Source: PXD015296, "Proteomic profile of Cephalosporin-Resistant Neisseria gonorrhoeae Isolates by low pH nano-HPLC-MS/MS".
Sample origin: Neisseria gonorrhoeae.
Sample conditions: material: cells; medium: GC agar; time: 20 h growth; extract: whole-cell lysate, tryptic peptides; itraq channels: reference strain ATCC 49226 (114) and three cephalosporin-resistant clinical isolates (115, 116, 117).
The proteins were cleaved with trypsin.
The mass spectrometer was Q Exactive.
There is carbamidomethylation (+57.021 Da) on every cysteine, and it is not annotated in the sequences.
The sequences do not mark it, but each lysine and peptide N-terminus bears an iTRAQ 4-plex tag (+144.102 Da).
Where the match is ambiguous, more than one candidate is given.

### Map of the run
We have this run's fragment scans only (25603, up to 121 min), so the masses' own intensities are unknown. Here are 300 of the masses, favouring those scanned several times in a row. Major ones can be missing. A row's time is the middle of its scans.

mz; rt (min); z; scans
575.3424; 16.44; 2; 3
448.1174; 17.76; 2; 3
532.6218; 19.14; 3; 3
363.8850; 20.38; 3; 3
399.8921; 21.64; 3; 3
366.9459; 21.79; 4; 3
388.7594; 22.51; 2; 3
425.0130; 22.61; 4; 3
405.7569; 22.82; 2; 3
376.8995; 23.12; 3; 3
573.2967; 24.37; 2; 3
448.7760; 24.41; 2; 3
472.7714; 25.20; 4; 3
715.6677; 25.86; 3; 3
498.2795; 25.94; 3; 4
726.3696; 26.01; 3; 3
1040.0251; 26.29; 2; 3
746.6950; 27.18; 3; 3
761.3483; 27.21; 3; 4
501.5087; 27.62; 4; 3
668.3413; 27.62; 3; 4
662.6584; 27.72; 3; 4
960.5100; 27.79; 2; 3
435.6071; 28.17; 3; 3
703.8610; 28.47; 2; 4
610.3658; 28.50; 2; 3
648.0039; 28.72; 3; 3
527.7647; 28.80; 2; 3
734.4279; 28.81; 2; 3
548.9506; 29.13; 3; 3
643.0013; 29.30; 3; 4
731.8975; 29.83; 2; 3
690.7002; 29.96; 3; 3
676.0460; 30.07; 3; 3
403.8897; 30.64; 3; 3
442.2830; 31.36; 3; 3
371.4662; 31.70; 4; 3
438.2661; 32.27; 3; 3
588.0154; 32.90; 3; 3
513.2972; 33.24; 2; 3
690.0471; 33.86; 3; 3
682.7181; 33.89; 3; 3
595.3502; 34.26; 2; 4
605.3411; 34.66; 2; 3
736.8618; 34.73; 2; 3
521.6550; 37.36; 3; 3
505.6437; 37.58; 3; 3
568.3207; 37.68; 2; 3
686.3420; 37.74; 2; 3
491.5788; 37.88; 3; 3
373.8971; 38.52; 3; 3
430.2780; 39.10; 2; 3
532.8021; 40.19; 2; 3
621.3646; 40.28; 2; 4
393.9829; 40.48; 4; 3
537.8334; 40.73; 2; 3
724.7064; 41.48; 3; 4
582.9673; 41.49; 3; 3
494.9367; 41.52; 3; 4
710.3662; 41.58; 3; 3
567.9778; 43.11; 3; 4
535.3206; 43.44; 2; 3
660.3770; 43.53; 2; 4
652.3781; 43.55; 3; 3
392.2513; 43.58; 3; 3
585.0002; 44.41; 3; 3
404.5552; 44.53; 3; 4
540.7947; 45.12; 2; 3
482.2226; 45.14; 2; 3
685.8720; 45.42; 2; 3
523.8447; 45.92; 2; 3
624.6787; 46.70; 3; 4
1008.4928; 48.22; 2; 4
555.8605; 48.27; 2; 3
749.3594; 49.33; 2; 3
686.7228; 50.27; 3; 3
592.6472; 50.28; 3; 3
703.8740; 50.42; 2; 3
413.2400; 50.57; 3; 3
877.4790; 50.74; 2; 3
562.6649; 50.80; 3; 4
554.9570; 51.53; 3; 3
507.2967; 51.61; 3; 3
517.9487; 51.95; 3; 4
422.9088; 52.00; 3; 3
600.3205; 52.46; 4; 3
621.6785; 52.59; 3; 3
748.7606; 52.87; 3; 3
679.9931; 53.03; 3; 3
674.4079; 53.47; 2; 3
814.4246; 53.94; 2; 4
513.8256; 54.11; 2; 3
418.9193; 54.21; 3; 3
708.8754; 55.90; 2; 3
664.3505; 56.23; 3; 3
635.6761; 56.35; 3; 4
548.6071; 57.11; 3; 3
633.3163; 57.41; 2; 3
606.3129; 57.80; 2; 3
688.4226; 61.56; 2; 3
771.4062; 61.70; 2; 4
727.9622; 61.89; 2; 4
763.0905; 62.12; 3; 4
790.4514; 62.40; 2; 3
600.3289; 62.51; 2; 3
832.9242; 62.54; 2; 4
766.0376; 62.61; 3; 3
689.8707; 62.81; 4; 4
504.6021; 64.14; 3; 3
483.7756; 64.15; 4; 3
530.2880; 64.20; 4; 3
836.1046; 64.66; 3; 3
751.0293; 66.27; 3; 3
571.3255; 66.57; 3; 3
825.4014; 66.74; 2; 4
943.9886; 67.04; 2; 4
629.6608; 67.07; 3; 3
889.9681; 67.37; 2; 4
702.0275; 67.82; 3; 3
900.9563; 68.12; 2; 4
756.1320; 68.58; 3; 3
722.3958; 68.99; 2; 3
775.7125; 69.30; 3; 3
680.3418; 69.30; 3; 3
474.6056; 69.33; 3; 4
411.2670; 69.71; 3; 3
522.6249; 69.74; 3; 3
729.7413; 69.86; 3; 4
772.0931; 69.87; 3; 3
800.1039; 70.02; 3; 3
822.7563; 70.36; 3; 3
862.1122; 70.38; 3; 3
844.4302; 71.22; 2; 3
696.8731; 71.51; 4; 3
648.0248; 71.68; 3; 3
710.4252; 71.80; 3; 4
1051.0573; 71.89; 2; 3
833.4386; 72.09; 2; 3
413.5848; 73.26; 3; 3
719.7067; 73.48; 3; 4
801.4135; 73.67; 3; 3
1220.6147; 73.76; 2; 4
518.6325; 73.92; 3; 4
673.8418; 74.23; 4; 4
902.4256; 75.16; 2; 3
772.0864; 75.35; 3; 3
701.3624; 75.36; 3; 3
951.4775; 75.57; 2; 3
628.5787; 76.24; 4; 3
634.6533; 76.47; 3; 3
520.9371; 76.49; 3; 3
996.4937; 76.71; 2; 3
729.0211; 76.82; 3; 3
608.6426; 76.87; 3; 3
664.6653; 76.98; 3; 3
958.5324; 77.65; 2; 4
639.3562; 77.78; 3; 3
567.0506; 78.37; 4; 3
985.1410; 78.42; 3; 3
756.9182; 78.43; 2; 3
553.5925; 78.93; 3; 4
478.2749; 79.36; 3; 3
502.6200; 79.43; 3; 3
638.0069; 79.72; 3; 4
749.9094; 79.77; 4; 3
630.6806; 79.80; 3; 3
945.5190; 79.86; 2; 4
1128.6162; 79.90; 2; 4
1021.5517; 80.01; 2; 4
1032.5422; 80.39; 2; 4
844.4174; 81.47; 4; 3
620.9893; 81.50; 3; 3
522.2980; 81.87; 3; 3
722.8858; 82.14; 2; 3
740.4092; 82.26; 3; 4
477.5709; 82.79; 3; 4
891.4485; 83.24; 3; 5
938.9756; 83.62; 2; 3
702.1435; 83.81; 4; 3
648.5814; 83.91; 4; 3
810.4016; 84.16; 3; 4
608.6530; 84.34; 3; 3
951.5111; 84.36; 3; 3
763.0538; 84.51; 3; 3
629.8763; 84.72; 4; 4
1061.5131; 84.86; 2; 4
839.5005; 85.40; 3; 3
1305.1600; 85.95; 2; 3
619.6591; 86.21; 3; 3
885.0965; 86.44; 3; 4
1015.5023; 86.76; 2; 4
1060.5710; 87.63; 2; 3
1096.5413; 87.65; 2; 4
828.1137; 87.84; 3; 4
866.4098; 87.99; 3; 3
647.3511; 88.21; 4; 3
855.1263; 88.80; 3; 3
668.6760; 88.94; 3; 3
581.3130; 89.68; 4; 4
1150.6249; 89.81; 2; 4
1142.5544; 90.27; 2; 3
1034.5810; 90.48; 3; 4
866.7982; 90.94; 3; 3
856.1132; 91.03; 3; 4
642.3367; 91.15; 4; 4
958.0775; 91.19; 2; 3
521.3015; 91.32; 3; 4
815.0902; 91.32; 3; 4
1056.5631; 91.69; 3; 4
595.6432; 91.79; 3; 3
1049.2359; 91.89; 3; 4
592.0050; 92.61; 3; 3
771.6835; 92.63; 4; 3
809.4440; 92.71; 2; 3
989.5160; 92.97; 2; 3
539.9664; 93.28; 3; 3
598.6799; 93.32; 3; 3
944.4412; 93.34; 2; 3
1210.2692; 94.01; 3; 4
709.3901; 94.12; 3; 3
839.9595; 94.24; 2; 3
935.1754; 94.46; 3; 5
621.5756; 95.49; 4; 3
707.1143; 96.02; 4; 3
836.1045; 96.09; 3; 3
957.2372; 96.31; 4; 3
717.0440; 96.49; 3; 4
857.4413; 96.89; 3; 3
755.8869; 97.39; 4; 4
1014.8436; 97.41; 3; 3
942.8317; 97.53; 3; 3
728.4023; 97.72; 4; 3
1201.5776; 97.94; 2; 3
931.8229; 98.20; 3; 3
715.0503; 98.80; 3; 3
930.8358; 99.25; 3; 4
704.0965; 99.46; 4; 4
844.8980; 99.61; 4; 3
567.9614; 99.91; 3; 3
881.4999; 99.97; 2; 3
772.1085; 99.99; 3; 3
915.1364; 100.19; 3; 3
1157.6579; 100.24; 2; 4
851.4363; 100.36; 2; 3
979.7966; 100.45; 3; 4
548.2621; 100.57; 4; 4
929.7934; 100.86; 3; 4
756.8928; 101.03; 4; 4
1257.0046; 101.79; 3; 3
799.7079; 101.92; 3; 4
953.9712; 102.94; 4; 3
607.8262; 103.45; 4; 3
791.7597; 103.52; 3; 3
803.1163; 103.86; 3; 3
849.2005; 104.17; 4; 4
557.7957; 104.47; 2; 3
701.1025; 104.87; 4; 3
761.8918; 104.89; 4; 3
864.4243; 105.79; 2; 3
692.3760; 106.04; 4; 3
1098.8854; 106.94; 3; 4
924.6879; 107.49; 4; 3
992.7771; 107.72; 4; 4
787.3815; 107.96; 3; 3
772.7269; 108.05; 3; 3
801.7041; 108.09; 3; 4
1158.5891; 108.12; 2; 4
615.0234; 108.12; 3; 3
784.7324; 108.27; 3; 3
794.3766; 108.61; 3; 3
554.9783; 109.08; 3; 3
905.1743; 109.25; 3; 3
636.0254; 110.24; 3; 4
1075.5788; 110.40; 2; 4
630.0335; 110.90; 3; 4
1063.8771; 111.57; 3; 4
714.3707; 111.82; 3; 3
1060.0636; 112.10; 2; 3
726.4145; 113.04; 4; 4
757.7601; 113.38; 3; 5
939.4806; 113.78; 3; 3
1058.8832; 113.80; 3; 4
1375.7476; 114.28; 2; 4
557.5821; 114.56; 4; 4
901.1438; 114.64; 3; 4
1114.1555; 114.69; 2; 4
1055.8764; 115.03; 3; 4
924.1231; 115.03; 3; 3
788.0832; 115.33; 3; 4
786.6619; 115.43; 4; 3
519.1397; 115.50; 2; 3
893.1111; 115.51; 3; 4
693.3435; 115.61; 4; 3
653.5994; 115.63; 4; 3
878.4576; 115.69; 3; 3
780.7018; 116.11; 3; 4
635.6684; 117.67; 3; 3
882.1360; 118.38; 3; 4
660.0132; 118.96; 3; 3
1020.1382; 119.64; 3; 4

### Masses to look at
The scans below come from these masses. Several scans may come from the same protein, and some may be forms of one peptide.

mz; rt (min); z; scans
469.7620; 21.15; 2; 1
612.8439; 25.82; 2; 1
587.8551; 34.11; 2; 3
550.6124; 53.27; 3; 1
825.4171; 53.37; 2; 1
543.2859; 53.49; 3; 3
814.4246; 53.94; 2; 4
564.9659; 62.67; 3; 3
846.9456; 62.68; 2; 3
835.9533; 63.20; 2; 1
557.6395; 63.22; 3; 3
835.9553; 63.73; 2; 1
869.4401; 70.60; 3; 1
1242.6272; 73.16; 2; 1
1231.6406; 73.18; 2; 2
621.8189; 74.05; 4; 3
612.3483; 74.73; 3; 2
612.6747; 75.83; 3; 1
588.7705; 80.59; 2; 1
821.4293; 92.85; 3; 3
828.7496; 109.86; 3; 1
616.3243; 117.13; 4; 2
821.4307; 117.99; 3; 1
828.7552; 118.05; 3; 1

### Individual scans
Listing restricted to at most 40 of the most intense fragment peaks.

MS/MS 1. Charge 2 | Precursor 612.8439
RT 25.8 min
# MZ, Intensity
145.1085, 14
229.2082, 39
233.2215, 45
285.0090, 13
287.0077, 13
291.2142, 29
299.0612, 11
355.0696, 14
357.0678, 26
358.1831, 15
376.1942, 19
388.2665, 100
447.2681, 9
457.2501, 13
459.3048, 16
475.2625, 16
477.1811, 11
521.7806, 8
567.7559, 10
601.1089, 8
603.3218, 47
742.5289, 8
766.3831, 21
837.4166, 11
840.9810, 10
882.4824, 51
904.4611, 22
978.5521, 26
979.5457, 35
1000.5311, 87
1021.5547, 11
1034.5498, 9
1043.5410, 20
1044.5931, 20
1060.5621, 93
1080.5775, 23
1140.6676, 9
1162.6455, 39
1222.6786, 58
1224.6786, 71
Likeliest peptide: SGSVQYAPK - very strong, 99%
Protein: Major outer membrane protein P.IB (porB, P18195)
Annotation: y2 388.2665; precursor 1224.6786; b5 603.3218; y1 291.2142; b6 766.3831; b3 376.1942; b4 475.2625; y3 459.3048; b3-H2O 358.1831; cleaved tag 145.1085; b4-H2O 457.2501; b7 837.4166; a4 447.2681

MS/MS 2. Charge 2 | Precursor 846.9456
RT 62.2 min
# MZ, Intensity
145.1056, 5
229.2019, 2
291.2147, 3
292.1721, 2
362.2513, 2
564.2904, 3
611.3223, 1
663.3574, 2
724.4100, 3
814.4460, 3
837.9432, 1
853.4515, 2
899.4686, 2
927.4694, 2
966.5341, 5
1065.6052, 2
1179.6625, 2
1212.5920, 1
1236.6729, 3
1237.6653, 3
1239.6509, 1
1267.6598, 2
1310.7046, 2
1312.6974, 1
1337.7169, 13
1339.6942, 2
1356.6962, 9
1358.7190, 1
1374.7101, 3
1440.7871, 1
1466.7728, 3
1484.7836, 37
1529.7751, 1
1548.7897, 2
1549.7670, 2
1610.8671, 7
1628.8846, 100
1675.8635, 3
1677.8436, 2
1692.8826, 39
Likeliest peptide: FTGNVLEISGM[+15.9949]AK and a sodium ion in place of a proton (+21.982 Da), position not fixed by the fragments - weak, 40%
Protein: Major outer membrane protein P.IB (porB, P18195), if the peptide is right
Annotation: precursor 1692.8826; y12-CH4SO 1337.7169; y8-CH4SO 966.5341; b4 564.2904; y1 291.2147; y11-CH4SO 1236.6729; b5 663.3574; y7-CH4SO 853.4515; b7 927.4694; y2 362.2513; y9-CH4SO 1065.6052; a7 899.4686; precursor-H2O++ 837.9432

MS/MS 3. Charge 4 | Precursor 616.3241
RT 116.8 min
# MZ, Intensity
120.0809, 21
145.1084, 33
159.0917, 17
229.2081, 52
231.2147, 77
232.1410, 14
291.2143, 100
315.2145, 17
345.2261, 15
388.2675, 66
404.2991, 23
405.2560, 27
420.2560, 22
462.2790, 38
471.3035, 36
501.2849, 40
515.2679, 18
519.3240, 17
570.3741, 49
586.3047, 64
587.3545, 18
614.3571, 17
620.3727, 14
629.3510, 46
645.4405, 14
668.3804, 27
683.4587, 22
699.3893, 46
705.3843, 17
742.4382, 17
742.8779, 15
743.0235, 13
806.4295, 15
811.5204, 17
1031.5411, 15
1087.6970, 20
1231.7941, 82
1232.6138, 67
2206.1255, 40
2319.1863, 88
Likeliest peptide: AVWQLEQGASVAGTNTGWGNK - strong, 90%
Protein: Major outer membrane protein P.IB (porB, P18195)
Annotation: y1 291.2143; b4 629.3510; b3 501.2849; y3 462.2790; cleaved tag 145.1084; y2 405.2560; immonium W 159.0917; b2 315.2145; b5 742.4382; y5 705.3843; y6 806.4295

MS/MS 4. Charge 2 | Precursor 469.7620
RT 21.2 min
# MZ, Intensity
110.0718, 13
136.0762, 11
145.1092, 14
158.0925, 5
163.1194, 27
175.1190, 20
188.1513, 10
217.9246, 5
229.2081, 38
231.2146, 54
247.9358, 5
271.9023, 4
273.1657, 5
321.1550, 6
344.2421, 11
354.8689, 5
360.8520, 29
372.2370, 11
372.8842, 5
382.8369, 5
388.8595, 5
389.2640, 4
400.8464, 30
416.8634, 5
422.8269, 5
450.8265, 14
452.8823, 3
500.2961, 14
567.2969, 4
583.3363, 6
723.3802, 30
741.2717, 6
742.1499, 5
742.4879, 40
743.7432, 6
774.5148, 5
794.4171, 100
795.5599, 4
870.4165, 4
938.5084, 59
Likeliest peptide: AGVQTYR - very strong, 99%
Protein: Major outer membrane protein P.IB (porB, P18195)
Annotation: y6 723.3802; y1 175.1190; cleaved tag 145.1092; b4 500.2961; immonium Y 136.0762; b3 372.2370; a3 344.2421; a1 188.1513; y2-NH3 321.1550; b5-H2O 583.3363; y1-NH3 158.0925; b2 273.1657

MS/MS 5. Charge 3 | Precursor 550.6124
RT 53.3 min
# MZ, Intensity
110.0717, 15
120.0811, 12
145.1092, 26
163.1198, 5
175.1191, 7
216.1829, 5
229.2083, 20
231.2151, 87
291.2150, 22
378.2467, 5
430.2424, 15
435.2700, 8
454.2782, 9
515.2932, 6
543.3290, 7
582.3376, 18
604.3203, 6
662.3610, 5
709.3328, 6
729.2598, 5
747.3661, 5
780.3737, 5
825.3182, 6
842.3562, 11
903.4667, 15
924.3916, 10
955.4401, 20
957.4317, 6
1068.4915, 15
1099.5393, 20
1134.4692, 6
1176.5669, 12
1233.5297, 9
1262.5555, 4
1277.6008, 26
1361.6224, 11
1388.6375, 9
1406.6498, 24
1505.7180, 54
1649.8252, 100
Likeliest peptide: VETGSEIADFGSK with a sodium ion in place of a proton (+21.982 Da) (unlocalised) - strong, 90%
Protein: Major outer membrane protein P.IB (porB, P18195)
Annotation: precursor 1649.8252; cleaved tag 145.1092; y11 1277.6008; y12 1406.6498; y1 291.2150; y4 582.3376; y7 903.4667; b9 1068.4915; y10 1176.5669; immonium F 120.0811; y12-H2O 1388.6375; y3 435.2700; b6 747.3661; y2 378.2467; a1 216.1829

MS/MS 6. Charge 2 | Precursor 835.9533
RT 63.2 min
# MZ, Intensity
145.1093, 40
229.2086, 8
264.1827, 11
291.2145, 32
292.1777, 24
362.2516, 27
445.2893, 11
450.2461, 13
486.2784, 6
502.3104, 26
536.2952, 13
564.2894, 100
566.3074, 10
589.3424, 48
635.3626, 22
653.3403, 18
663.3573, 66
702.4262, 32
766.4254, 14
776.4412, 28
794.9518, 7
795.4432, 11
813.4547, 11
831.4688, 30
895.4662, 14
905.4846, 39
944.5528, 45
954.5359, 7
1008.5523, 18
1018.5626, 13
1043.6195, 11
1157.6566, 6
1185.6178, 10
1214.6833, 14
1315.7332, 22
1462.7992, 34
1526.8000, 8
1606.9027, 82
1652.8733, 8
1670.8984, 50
Likeliest peptide: FTGNVLEISGM[+15.9949]AK - very strong, 99%
Protein: Major outer membrane protein P.IB (porB, P18195)
Annotation: b4 564.2894; b5 663.3573; precursor 1670.8984; y5-CH4SO 589.3424; y8-CH4SO 944.5528; cleaved tag 145.1093; b7 905.4846; y6-CH4SO 702.4262; y1 291.2145; y7-CH4SO 831.4688; b6 776.4412; y2 362.2516; y4-CH4SO 502.3104; b1 292.1777; y12-CH4SO 1315.7332; a5 635.3626; y5 653.3403; y8 1008.5523; y6 766.4254; y7 895.4662; y11-CH4SO 1214.6833; b3 450.2461; b8 1018.5626; a4 536.2952; y3-CH4SO 445.2893; y9-CH4SO 1043.6195; a1 264.1827; y4 566.3074; y10-CH4SO 1157.6566

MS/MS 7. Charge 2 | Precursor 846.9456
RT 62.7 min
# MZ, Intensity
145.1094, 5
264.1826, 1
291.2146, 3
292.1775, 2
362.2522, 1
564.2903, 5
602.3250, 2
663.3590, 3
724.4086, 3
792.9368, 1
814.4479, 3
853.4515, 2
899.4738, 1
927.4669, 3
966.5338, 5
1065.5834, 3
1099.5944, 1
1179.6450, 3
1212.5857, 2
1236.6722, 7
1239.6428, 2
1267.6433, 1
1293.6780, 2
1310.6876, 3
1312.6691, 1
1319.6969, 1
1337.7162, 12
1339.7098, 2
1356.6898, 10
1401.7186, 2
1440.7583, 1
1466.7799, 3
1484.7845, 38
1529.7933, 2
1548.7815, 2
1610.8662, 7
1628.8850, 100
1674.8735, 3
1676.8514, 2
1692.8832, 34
Likeliest peptide: FTGNVLEISGM[+15.9949]AK with a sodium ion in place of a proton (+21.982 Da) (unlocalised) - weak, 40%
Protein: Major outer membrane protein P.IB (porB, P18195), if the peptide is right
Annotation: precursor 1692.8832; y12-CH4SO 1337.7162; y11-CH4SO 1236.6722; y8-CH4SO 966.5338; cleaved tag 145.1094; b4 564.2903; y1 291.2146; b5 663.3590; y10-CH4SO 1179.6450; b7 927.4669; y7-CH4SO 853.4515; b1 292.1775; y12 1401.7186; a7 899.4738; y2 362.2522; a1 264.1826; b11-CH4SO 1267.6433

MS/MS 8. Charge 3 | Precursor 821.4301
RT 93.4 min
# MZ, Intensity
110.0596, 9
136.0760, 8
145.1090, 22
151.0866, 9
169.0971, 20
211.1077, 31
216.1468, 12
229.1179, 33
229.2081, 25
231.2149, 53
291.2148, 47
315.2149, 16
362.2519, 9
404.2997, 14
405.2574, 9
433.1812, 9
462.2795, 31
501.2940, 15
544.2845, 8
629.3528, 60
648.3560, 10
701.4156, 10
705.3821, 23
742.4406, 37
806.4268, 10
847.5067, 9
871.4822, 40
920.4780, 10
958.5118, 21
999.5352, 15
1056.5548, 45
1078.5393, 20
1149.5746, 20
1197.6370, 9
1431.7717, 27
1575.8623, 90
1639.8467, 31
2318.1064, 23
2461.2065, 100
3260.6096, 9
The same neutral mass as scan 3, in a different charge state, but 23 min earlier. The peaks in common include that scan's b3, b4, b5, y1, y2, y3, y5 and y6.
Likeliest peptide: AVWQLEQGASVAGTNTGWGNK - very strong, 99%
Protein: Major outer membrane protein P.IB (porB, P18195)
Annotation: b4 629.3528; y1 291.2148; b8 1056.5548; b6 871.4822; b5 742.4406; y3 462.2795; y5 705.3821; cleaved tag 145.1090; y9 1078.5393; y10 1149.5746; b2 315.2149; b7 999.5352; b3 501.2940; b1 216.1468; y6 806.4268; y4 648.3560; y7 920.4780; y2 405.2574

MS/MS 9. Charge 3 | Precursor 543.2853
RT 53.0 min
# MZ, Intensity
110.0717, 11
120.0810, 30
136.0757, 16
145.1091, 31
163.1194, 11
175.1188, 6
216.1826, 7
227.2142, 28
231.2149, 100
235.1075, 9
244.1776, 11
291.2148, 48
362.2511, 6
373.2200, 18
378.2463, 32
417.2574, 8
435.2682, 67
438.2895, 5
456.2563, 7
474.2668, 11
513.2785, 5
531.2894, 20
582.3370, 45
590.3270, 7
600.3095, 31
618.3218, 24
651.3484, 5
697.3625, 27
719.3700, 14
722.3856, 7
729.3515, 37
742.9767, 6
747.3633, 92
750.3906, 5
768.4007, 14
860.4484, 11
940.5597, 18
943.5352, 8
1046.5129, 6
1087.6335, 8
Against scan 5, the neutral mass is about 21.98 Da lighter. The peaks in common include that scan's b6, y1, y2, y3 and y4. Moved by the same mass: that scan's b9 to 1046.5129.
Likeliest peptide: VETGSEIADFGSK - very strong, 99%
Protein: Major outer membrane protein P.IB (porB, P18195)
Annotation: b6 747.3633; y3 435.2682; y1 291.2148; y4 582.3370; b6-H2O 729.3515; y2 378.2463; b5-H2O 600.3095; cleaved tag 145.1091; immonium F 120.0810; y5 697.3625; b5 618.3218; b4 531.2894; b2 373.2200; y6 768.4007; a6 719.3700; b1 244.1776; b7 860.4484; b3 474.2668; y3-H2O 417.2574; b3-H2O 456.2563; a1 216.1826; a5 590.3270; b9 1046.5129; b4-H2O 513.2785; y6-H2O 750.3906

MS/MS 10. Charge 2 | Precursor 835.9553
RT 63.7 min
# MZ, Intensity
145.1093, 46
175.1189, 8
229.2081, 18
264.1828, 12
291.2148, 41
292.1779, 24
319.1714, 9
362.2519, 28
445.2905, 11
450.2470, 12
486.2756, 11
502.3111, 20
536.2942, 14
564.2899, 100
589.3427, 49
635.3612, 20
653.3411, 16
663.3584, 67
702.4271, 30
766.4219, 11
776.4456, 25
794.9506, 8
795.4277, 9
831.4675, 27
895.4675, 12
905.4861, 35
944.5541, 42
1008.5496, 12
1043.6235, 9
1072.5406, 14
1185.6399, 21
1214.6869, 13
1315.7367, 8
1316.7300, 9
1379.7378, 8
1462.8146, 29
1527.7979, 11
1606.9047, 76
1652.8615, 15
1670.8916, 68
Same precursor as scan 6. Shared peaks include that scan's b6, b7, y1, y2, y5, y6, y7 and y8.
Likeliest peptide: FTGNVLEISGM[+15.9949]AK - very strong, 99%
Protein: Major outer membrane protein P.IB (porB, P18195)
Annotation: b4 564.2899; b5 663.3584; y5-CH4SO 589.3427; cleaved tag 145.1093; y8-CH4SO 944.5541; y1 291.2148; b7 905.4861; y6-CH4SO 702.4271; y2 362.2519; y7-CH4SO 831.4675; b6 776.4456; b1 292.1779; a5 635.3612; y4-CH4SO 502.3111; y5 653.3411; a4 536.2942; y11-CH4SO 1214.6869; a1 264.1828; b3 450.2470; y7 895.4675; y8 1008.5496; y6 766.4219; y3-CH4SO 445.2905; y12-CH4SO iso1 1316.7300; y9-CH4SO 1043.6235; y12 1379.7378; y12-CH4SO 1315.7367

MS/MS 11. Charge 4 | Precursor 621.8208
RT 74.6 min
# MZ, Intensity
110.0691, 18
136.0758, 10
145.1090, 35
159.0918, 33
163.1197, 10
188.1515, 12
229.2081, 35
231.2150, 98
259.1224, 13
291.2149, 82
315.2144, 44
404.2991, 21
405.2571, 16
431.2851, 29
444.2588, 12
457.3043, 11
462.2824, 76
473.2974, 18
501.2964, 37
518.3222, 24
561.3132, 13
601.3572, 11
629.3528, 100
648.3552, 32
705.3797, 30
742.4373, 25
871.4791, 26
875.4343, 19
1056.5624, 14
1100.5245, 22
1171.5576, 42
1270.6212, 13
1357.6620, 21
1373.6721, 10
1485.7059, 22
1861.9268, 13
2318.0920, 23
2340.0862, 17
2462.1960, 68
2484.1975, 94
Likeliest peptide: no peptide assigned

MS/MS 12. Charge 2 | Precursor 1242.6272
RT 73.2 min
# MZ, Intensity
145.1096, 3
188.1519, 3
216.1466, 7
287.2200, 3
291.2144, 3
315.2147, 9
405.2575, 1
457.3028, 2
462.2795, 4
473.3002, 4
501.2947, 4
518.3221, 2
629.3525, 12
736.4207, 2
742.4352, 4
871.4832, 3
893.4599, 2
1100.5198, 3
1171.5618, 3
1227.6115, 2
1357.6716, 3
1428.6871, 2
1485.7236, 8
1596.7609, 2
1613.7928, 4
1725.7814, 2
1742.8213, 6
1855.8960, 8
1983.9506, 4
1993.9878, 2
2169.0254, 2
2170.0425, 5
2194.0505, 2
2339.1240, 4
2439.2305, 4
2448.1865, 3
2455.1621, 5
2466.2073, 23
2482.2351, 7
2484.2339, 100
Likeliest peptide: no reliable match

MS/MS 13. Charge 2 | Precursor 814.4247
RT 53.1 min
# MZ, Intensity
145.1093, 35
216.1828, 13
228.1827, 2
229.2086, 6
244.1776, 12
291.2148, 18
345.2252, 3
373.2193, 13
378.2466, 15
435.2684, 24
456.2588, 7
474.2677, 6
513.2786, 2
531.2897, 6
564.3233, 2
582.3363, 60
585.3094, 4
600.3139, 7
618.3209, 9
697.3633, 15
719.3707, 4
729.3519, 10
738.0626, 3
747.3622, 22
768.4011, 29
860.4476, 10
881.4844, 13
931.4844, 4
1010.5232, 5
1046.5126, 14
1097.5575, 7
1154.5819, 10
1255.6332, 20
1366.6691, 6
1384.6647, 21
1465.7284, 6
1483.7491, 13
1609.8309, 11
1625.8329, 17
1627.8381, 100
Same neutral mass as scan 9, in a different charge state and at about the same time. The peaks in common include that scan's b7, b9, y1, y2, y3, y4, y5 and y6.
Likeliest peptide: VETGSEIADFGSK - very strong, 99%
Protein: Major outer membrane protein P.IB (porB, P18195)
Annotation: precursor 1627.8381; y4 582.3363; cleaved tag 145.1093; y6 768.4011; y3 435.2684; b6 747.3622; y12 1384.6647; y11 1255.6332; y1 291.2148; y5 697.3633; y2 378.2466; b9 1046.5126; y7 881.4844; b2 373.2193; a1 216.1828; b1 244.1776; y10 1154.5819; b6-H2O 729.3519; b7 860.4476; b5 618.3209; b3-H2O 456.2588; y9 1097.5575; b5-H2O 600.3139; b4 531.2897; y12-H2O 1366.6691; b3 474.2677; y8 1010.5232; a6 719.3707; b8 931.4844; a2 345.2252; y4-H2O 564.3233; b4-H2O 513.2786

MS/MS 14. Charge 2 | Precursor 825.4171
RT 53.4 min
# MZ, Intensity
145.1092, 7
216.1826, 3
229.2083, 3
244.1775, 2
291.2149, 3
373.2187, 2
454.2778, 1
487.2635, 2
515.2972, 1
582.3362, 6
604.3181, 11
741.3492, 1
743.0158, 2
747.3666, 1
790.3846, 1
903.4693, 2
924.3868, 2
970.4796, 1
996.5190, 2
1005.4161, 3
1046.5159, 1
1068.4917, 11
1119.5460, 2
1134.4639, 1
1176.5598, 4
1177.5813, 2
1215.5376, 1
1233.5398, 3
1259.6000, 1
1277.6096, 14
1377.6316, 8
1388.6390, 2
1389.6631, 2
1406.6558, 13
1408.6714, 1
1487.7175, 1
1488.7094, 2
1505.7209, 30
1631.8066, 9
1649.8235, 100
The same neutral mass as scan 5, in a different charge state and at about the same time. The peaks in common include that scan's b6, b9, y1, y4, y7, y10, y11 and y12.
Likeliest peptide: VETGSEIADFGSK plus a sodium ion in place of a proton (+21.982 Da), site not determined - strong, 90%
Protein: Major outer membrane protein P.IB (porB, P18195)
Annotation: precursor 1649.8235; y11 1277.6096; y12 1406.6558; b9 1068.4917; cleaved tag 145.1092; y4 582.3362; y10 1176.5598; a1 216.1826; y1 291.2149; b1 244.1775; y12-H2O 1388.6390; y7 903.4693; y9 1119.5460; b2 373.2187; b6 747.3666; y11-H2O 1259.6000; y6 790.3846

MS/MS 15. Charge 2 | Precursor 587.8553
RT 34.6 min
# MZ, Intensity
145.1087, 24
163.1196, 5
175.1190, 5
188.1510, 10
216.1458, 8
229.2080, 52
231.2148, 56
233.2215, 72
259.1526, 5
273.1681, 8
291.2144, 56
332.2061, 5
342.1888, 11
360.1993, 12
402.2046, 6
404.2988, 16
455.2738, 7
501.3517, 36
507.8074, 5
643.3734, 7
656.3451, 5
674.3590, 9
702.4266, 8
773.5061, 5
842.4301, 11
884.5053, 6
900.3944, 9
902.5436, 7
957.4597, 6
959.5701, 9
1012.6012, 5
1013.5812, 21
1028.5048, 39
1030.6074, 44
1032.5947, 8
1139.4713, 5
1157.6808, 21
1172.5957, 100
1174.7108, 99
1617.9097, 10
Likeliest peptide: AGSLNSPLK - very strong, 99%
Protein: Major outer membrane protein P.IB (porB, P18195)
Annotation: precursor 1174.7108; y1 291.2144; y3 501.3517; cleaved tag 145.1087; y2 404.2988; b3 360.1993; b3-H2O 342.1888; a1 188.1510; y8 959.5701; b6 674.3590; b2 273.1681; y5 702.4266; b1 216.1458; y7 902.5436; b4-H2O 455.2738; b6-H2O 656.3451; a3 332.2061

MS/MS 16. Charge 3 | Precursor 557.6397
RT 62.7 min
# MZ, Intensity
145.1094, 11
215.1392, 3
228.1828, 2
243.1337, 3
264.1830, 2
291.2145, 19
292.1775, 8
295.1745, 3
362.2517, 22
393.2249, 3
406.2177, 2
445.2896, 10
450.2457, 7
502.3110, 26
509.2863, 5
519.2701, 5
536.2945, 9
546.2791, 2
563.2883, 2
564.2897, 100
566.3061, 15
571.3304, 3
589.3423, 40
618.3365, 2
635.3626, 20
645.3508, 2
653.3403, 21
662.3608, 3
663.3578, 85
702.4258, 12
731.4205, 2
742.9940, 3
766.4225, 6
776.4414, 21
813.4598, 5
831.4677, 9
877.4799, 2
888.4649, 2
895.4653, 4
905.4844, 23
The same neutral mass as scan 10, at another charge. Shared peaks include scan 10's b5, b6, b7, y1, y2, y5, y6 and y7.
Likeliest peptide: FTGNVLEISGM[+15.9949]AK - very strong, 99%
Protein: Major outer membrane protein P.IB (porB, P18195)
Annotation: b4 564.2897; b5 663.3578; y5-CH4SO 589.3423; y4-CH4SO 502.3110; b7 905.4844; y2 362.2517; y5 653.3403; b6 776.4414; a5 635.3626; y1 291.2145; y4 566.3061; y6-CH4SO 702.4258; cleaved tag 145.1094; y3-CH4SO 445.2896; a4 536.2945; y7-CH4SO 831.4677; b1 292.1775; b3 450.2457; y6 766.4225; y3 509.2863; y7 895.4653; int LE-CO 215.1392; b2 393.2249; int LE 243.1337; b4-H2O 546.2791; a1 264.1830; b7-NH3 888.4649; b5-H2O 645.3508

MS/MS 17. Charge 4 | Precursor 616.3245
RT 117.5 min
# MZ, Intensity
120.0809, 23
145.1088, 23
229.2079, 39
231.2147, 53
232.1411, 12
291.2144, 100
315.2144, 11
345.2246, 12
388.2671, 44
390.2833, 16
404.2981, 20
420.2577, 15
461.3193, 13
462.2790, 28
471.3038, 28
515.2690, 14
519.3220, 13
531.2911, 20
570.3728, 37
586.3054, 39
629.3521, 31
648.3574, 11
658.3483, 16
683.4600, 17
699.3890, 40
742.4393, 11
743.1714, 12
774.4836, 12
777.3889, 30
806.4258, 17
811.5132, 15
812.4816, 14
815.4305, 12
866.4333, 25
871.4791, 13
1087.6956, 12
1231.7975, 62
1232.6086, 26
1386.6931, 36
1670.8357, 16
Same neutral mass as scan 8, in a different charge state, but 24 min later. Shared peaks include scan 8's b2, b4, b5, b6, y1, y3, y4 and y6.
Likeliest peptide: AVWQLEQGASVAGTNTGWGNK - strong, 90%
Protein: Major outer membrane protein P.IB (porB, P18195)
Annotation: y1 291.2144; b4 629.3521; y3 462.2790; cleaved tag 145.1088; y6 806.4258; b6 871.4791; b2 315.2144; b5 742.4393; y4 648.3574

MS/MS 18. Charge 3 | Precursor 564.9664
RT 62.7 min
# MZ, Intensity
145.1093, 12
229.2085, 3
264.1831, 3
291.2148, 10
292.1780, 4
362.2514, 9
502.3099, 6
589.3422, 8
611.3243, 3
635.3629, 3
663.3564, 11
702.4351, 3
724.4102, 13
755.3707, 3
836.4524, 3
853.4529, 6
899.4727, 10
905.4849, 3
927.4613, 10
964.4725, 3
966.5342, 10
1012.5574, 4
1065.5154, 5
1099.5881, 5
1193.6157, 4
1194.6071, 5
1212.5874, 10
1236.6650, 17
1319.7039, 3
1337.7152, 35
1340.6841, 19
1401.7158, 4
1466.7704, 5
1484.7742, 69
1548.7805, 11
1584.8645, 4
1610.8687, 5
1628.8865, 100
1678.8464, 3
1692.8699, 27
Likeliest peptide: FTGNVLEISGM[+15.9949]AK with a sodium ion in place of a proton (+21.982 Da) (unlocalised) - weak, 40%
Protein: Major outer membrane protein P.IB (porB, P18195), if the peptide is right
Annotation: y12-CH4SO 1337.7152; y11-CH4SO 1236.6650; cleaved tag 145.1093; b5 663.3564; a7 899.4727; y1 291.2148; b7 927.4613; y8-CH4SO 966.5342; y2 362.2514; y5-CH4SO 589.3422; y7-CH4SO 853.4529; y4-CH4SO 502.3099; b1 292.1780; y12 1401.7158; a5 635.3629; a1 264.1831

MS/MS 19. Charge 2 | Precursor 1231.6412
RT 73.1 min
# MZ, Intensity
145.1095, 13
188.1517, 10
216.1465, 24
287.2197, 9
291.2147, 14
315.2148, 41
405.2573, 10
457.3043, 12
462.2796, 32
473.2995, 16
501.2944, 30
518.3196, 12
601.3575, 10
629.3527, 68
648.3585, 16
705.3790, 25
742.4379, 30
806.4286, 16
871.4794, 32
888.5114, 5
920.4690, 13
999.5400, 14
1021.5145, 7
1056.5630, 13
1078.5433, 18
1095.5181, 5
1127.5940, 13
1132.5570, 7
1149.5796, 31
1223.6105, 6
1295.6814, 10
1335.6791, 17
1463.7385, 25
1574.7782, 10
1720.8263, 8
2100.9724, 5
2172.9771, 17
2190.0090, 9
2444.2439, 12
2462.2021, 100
Same neutral mass as scan 3, at another charge, but 44 min earlier. The peaks in common include that scan's b3, b4, b5, y1, y2, y3, y5 and y6.
Likeliest peptide: AVWQLEQGASVAGTNTGWGNK - very strong, 99%
Protein: Major outer membrane protein P.IB (porB, P18195)
Annotation: b4 629.3527; b2 315.2148; b6 871.4794; y3 462.2796; y10 1149.5796; b5 742.4379; b3 501.2944; y14 1463.7385; y5 705.3790; b1 216.1465; y9 1078.5433; y12 1335.6791; a3 473.2995; y4 648.3585; y6 806.4286; b7 999.5400; y1 291.2147; y7 920.4690; cleaved tag 145.1095; b9 1127.5940; b8 1056.5630; a1 188.1517; y2 405.2573; b11-H2O 1295.6814; y15-NH3 1574.7782; a4 601.3575; a2 287.2197; y16 1720.8263; y8 1021.5145; y10-NH3 1132.5570

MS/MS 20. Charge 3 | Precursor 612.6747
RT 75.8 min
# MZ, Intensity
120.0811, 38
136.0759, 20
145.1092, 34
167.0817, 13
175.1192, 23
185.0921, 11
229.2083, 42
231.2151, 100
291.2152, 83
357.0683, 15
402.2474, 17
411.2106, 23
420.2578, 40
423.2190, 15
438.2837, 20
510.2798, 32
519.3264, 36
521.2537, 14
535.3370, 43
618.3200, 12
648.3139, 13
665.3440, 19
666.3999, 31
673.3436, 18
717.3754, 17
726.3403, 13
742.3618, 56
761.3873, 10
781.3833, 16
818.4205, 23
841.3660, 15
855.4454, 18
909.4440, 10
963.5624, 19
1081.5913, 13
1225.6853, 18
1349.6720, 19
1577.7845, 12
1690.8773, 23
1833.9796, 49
Likeliest peptide: HQ[+0.9840]VYSIPSLFVEK - very strong, 98%
Protein: Major outer membrane protein P.IB (porB, P18195)
Annotation: y1 291.2152; b5-H2O 742.3618; y2 420.2578; immonium F 120.0811; y3 519.3264; cleaved tag 145.1092; b3 510.2798; y4 666.3999; b2 411.2106; immonium Y 136.0759; y7 963.5624; b4 673.3436; b6-H2O 855.4454; y2-H2O 402.2474; int PS-H2O 167.0817; int PS 185.0921

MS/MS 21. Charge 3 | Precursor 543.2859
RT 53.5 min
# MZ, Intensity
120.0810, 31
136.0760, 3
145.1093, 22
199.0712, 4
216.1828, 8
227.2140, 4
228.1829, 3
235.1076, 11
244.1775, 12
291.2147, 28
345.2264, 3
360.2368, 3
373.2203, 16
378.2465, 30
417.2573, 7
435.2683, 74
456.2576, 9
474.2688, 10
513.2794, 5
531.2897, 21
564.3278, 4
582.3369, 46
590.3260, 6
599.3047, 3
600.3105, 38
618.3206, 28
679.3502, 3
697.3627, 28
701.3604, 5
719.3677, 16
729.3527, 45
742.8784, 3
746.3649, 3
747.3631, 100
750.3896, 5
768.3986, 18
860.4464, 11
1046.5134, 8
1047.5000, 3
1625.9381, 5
The same neutral mass as scan 13, at another charge and at about the same time. The peaks in common include scan 13's b7, b9, y1, y2, y3, y4, y5 and y6.
Likeliest peptide: VETGSEIADFGSK - very strong, 99%
Protein: Major outer membrane protein P.IB (porB, P18195)
Annotation: b6 747.3631; y3 435.2683; y4 582.3369; b6-H2O 729.3527; b5-H2O 600.3105; immonium F 120.0810; y2 378.2465; y1 291.2147; b5 618.3206; y5 697.3627; cleaved tag 145.1093; b4 531.2897; y6 768.3986; b2 373.2203; a6 719.3677; b1 244.1775; b7 860.4464; b3 474.2688; b3-H2O 456.2576; a1 216.1828; b9 1046.5134; y3-H2O 417.2573; a5 590.3260; y6-H2O 750.3896; b4-H2O 513.2794; y4-H2O 564.3278; y5-H2O 679.3502; a2 345.2264; y2-H2O 360.2368

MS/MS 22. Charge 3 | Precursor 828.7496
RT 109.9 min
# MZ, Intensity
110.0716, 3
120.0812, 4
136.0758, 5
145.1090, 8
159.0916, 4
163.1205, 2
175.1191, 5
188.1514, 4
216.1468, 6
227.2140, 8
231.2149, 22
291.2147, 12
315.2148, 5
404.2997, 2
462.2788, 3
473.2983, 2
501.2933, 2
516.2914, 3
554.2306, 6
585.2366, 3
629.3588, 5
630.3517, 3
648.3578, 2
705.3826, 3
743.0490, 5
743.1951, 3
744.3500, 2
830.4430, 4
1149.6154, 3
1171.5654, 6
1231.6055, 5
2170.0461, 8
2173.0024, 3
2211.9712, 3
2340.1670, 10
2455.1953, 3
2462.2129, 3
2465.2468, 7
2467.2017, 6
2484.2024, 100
Likeliest peptide: AVWQLEQGASVAGTNTGWGNK and a sodium ion in place of a proton (+21.982 Da), position not fixed by the fragments - weak, 40%
Protein: Major outer membrane protein P.IB (porB, P18195), if the peptide is right
Annotation: y1 291.2147; y19 2170.0461; cleaved tag 145.1090; b1 216.1468; b2 315.2148; b4 629.3588; immonium W 159.0916; a1 188.1514; y3 462.2788; y5 705.3826; y4-H2O 630.3517; b3 501.2933; y4 648.3578; a3 473.2983

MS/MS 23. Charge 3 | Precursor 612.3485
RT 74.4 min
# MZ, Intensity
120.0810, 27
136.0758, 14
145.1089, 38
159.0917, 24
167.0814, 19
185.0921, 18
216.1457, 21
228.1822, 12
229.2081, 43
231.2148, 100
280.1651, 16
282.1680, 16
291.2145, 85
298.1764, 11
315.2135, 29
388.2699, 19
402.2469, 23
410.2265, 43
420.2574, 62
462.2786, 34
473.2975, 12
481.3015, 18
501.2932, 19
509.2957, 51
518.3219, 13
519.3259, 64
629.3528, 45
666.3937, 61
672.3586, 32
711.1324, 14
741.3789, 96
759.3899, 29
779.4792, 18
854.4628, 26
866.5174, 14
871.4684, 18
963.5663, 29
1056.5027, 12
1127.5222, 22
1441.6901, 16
Against scan 20, this peptide measures about 0.98 Da lighter. The peaks in common include that scan's y1, y2, y3, y4 and y7. Shifted by that mass: scan 20's b2 to 410.2265, b3 to 509.2957, b4 to 672.3586.
Likeliest peptide: HQVYSIPSLFVEK - very strong, 99%
Protein: Major outer membrane protein P.IB (porB, P18195)
Annotation: b5-H2O 741.3789; y1 291.2145; y3 519.3259; y2 420.2574; y4 666.3937; b3 509.2957; b2 410.2265; cleaved tag 145.1089; b4 672.3586; b5 759.3899; y7 963.5663; immonium F 120.0810; b6-H2O 854.4628; y2-H2O 402.2469; int PS-H2O 167.0814; a3 481.3015; y5 779.4792; int PS 185.0921; int SIP-H2O 280.1651; b1 282.1680; immonium Y 136.0758; y6 866.5174; int SIP 298.1764

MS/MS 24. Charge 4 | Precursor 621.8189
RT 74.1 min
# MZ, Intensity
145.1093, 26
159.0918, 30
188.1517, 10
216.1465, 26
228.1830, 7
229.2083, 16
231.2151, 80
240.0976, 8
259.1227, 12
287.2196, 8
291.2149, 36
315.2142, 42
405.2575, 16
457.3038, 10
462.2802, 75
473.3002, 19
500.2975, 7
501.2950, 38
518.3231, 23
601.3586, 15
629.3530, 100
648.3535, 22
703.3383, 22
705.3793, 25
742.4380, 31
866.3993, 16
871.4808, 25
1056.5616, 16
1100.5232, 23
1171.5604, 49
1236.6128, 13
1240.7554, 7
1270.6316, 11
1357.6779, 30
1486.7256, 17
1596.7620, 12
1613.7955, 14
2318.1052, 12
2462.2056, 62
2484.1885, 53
Likeliest peptide: unidentified

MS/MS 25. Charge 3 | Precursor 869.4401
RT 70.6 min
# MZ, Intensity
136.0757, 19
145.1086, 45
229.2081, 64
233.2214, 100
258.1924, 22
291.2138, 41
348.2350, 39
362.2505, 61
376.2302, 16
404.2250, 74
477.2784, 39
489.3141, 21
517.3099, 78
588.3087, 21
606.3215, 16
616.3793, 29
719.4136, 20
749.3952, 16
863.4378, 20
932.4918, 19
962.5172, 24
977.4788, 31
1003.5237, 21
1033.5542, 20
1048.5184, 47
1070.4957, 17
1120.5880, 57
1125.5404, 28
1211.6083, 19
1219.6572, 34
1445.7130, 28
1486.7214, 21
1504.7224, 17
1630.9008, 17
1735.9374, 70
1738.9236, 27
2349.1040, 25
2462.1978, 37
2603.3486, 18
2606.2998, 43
Likeliest peptide: unassigned

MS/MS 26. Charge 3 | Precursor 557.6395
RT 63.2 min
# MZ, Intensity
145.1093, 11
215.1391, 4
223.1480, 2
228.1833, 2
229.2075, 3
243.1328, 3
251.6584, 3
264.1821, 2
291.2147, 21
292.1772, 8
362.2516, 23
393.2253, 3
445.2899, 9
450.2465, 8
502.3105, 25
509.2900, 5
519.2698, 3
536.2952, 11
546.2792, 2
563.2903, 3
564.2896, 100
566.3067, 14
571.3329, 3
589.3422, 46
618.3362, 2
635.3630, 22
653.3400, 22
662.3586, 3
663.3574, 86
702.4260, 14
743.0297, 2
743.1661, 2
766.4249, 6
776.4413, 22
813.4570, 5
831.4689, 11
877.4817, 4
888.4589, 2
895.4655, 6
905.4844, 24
Same precursor as scan 16. The peaks in common include scan 16's b7, y1, y2, y3, y4, y5, y6 and y7.
Likeliest peptide: FTGNVLEISGM[+15.9949]AK - very strong, 99%
Protein: Major outer membrane protein P.IB (porB, P18195)
Annotation: b4 564.2896; b5 663.3574; y5-CH4SO 589.3422; y4-CH4SO 502.3105; b7 905.4844; y2 362.2516; a5 635.3630; b6 776.4413; y5 653.3400; y1 291.2147; y4 566.3067; y6-CH4SO 702.4260; y7-CH4SO 831.4689; cleaved tag 145.1093; a4 536.2952; y3-CH4SO 445.2899; b3 450.2465; b1 292.1772; y6 766.4249; y7 895.4655; y3 509.2900; int LE-CO 215.1391; int LE 243.1328; b2 393.2253; a1 264.1821; b4-H2O 546.2792; b7-NH3 888.4589

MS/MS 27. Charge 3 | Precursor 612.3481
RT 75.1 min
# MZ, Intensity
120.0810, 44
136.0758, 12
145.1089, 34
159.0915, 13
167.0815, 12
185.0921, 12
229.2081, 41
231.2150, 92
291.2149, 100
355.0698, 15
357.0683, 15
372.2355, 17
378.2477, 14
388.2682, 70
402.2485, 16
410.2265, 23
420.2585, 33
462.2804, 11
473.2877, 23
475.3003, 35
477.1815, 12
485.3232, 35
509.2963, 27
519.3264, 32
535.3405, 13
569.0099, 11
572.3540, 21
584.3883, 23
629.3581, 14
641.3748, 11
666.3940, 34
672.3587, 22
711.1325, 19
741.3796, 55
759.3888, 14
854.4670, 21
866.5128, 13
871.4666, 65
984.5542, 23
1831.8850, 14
The same precursor as scan 23. The peaks in common include scan 23's b3, b4, b5, y1, y2, y3, y4 and y6.
Likeliest peptide: HQVYSIPSLFVEK - very strong, 99%
Protein: Major outer membrane protein P.IB (porB, P18195)
Annotation: y1 291.2149; b5-H2O 741.3796; immonium F 120.0810; y4 666.3940; cleaved tag 145.1089; y2 420.2585; y3 519.3264; b3 509.2963; b2 410.2265; b4 672.3587; b6-H2O 854.4670; y2-H2O 402.2485; b5 759.3888; y6 866.5128; int PS 185.0921; immonium Y 136.0758; int PS-H2O 167.0815
Likely also present: VQLVGDDLFVTNPK [z=3] - b2 372.2355; y2 388.2682; b3 485.3232; b4 584.3883; b7 871.4666; b8 984.5542

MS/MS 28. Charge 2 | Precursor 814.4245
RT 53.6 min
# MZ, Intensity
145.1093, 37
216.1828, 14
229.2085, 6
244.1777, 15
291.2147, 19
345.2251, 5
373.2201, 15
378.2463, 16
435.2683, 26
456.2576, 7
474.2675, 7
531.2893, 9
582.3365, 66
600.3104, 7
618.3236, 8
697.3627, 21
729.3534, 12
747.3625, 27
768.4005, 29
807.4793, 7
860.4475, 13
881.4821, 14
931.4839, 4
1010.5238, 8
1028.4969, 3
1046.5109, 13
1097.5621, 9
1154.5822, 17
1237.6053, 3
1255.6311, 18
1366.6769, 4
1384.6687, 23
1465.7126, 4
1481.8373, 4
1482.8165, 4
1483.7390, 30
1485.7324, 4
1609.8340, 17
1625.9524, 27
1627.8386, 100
The same neutral mass as scan 9, in a different charge state. Recurring here: scan 9's b7, b9, y1, y2, y3, y4, y5 and y6.
Likeliest peptide: VETGSEIADFGSK - very strong, 99%
Protein: Major outer membrane protein P.IB (porB, P18195)
Annotation: precursor 1627.8386; y4 582.3365; cleaved tag 145.1093; y6 768.4005; b6 747.3625; y3 435.2683; y12 1384.6687; y5 697.3627; y1 291.2147; y11 1255.6311; y10 1154.5822; y2 378.2463; b2 373.2201; b1 244.1777; a1 216.1828; y7 881.4821; b9 1046.5109; b7 860.4475; b6-H2O 729.3534; b4 531.2893; y9 1097.5621; b5 618.3236; y8 1010.5238; b3 474.2675; b3-H2O 456.2576; b5-H2O 600.3104; a2 345.2251; b8 931.4839; b9-H2O 1028.4969

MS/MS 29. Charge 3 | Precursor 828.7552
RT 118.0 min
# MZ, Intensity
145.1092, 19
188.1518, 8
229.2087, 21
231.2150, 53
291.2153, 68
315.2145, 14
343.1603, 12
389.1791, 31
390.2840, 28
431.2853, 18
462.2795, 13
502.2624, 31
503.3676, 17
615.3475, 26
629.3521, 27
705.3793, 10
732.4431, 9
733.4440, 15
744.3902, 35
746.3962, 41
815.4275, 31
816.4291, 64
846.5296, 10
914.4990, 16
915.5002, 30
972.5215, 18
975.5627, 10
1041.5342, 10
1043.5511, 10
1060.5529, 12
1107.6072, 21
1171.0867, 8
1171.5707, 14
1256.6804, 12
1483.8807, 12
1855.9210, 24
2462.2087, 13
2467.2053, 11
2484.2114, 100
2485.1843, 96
Likeliest peptide: AVWQLEQGASVAGTNTGWGNK with a sodium ion in place of a proton (+21.982 Da); the site is not settled - weak, 40%
Protein: Major outer membrane protein P.IB (porB, P18195), if the peptide is right
Annotation: y1 291.2153; y8-H2O++ 502.2624; b4 629.3521; cleaved tag 145.1092; b2 315.2145; y3 462.2795; y5 705.3793; a1 188.1518

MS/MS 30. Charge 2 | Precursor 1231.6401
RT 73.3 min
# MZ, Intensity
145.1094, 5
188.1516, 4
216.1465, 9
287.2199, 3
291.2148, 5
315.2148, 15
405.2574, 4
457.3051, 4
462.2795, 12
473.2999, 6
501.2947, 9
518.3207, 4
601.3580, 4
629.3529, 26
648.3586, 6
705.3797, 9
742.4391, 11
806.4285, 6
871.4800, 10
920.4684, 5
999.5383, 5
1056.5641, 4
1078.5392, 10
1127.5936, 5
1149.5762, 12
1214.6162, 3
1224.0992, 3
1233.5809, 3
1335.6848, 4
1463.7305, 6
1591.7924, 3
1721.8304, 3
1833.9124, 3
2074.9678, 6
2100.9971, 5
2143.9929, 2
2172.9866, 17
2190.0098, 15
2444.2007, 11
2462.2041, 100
Same neutral mass as scan 3, at another charge, but 43 min earlier. Shared peaks include that scan's b3, b4, b5, y1, y2, y3, y5 and y6.
Likeliest peptide: AVWQLEQGASVAGTNTGWGNK - very strong, 99%
Protein: Major outer membrane protein P.IB (porB, P18195)
Annotation: b4 629.3529; b2 315.2148; y10 1149.5762; y3 462.2795; b5 742.4391; y9 1078.5392; b6 871.4800; b1 216.1465; b3 501.2947; y5 705.3797; y14 1463.7305; a3 473.2999; y4 648.3586; y6 806.4285; b7 999.5383; y1 291.2148; y7 920.4684; cleaved tag 145.1094; b9 1127.5936; b8 1056.5641; a1 188.1516; y2 405.2574; y12 1335.6848; a4 601.3580; a2 287.2199; y17 1833.9124; y15 1591.7924

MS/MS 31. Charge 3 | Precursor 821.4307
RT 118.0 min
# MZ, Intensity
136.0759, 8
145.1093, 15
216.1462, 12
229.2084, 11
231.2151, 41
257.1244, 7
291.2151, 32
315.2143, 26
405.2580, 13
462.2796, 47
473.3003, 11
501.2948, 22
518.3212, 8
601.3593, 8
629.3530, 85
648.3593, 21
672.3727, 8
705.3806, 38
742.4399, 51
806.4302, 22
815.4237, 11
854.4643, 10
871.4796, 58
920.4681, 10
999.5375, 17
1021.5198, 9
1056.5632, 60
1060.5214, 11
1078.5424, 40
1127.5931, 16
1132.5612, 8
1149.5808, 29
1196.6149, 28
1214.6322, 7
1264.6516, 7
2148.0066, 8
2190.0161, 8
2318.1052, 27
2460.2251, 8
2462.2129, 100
The same neutral mass as scan 17, at another charge. Shared peaks include scan 17's b2, b4, b5, b6, y1, y3, y4 and y6.
Likeliest peptide: AVWQLEQGASVAGTNTGWGNK - very strong, 99%
Protein: Major outer membrane protein P.IB (porB, P18195)
Annotation: b4 629.3530; b8 1056.5632; b6 871.4796; b5 742.4399; y3 462.2796; y9 1078.5424; y5 705.3806; y1 291.2151; y10 1149.5808; b10-H2O 1196.6149; b2 315.2143; b3 501.2948; y6 806.4302; y4 648.3593; b7 999.5375; b9 1127.5931; cleaved tag 145.1093; y2 405.2580; b1 216.1462; y9-H2O 1060.5214; a3 473.3003; precursor-H2O+++ 815.4237; y7 920.4681; y8 1021.5198; a4 601.3593; y10-NH3 1132.5612; b10 1214.6322; int QGA 257.1244

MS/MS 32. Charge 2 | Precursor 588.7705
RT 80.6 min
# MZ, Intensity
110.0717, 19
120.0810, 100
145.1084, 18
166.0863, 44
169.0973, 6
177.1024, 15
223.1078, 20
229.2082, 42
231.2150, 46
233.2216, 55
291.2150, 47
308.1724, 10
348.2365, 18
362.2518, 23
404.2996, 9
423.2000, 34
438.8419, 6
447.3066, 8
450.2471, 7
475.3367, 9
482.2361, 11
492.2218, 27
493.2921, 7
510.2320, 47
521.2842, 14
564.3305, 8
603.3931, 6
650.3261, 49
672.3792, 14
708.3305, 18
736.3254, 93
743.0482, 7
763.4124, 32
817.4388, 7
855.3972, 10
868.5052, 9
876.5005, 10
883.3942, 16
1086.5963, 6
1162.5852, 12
Likeliest peptide: YDSPEFAGF - very strong, 99%
Protein: Major outer membrane protein P.IB (porB, P18195) (or a close relative)
Annotation: immonium F 120.0810; b5 736.3254; b3 510.2320; y1 166.0863; b2 423.2000; b3-H2O 492.2218; y2 223.1078; a5 708.3305; cleaved tag 145.1084; b6 883.3942; a3 482.2361; a6 855.3972; b1 308.1724

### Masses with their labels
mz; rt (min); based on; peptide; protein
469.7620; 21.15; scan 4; AGVQTYR; porB
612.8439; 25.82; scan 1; SGSVQYAPK; porB
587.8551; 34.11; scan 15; AGSLNSPLK; porB
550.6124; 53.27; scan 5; VETGSEIADFGSK, carrying a sodium ion in place of a proton (+21.982 Da) at an undetermined site; porB
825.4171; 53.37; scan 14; VETGSEIADFGSK with a sodium ion in place of a proton (+21.982 Da) (unlocalised); porB
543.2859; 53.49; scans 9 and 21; VETGSEIADFGSK; porB
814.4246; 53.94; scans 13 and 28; VETGSEIADFGSK; porB
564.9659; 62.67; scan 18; FTGNVLEISGM[+15.9949]AK and a sodium ion in place of a proton (+21.982 Da), position not fixed by the fragments (only a guess); porB, if the peptide is right
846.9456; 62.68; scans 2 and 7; FTGNVLEISGM[+15.9949]AK and a sodium ion in place of a proton (+21.982 Da), position not fixed by the fragments (only a guess); porB, if the peptide is right
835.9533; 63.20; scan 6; FTGNVLEISGM[+15.9949]AK; porB
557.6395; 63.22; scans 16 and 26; FTGNVLEISGM[+15.9949]AK; porB
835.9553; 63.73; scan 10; FTGNVLEISGM[+15.9949]AK; porB
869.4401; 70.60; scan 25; unassigned; -
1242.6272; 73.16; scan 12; unassigned; -
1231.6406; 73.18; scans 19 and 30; AVWQLEQGASVAGTNTGWGNK; porB
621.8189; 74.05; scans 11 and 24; unassigned; -
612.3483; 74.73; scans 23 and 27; HQVYSIPSLFVEK; porB
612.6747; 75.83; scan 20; HQ[+0.9840]VYSIPSLFVEK; porB
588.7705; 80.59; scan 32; YDSPEFAGF; porB (or a close relative)
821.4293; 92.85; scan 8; AVWQLEQGASVAGTNTGWGNK; porB
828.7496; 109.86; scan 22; AVWQLEQGASVAGTNTGWGNK + a sodium ion in place of a proton (+21.982 Da) (site open) (only a guess); porB, if the peptide is right
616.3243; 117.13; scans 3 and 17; AVWQLEQGASVAGTNTGWGNK; porB
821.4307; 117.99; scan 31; AVWQLEQGASVAGTNTGWGNK; porB
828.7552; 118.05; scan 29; AVWQLEQGASVAGTNTGWGNK plus a sodium ion in place of a proton (+21.982 Da), site not determined (only a guess); porB, if the peptide is right

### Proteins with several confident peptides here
- Scans 1, 3, 4, 5, 6, 8, 9, 10, 13, 14, 15, 16, 17, 19, 20, 21, 23, 26, 27, 28, 30, 31 and 32: 8 peptides of Major outer membrane protein P.IB (porB, P18195). These scans cover residues 29-35, 47-59, 74-94, 109-117, 131-143, 153-170 and 213-225 of its 348 residues. 1 of the peptides could also come from a close relative. Scans 2, 7, 18, 22 and 29 may belong here too.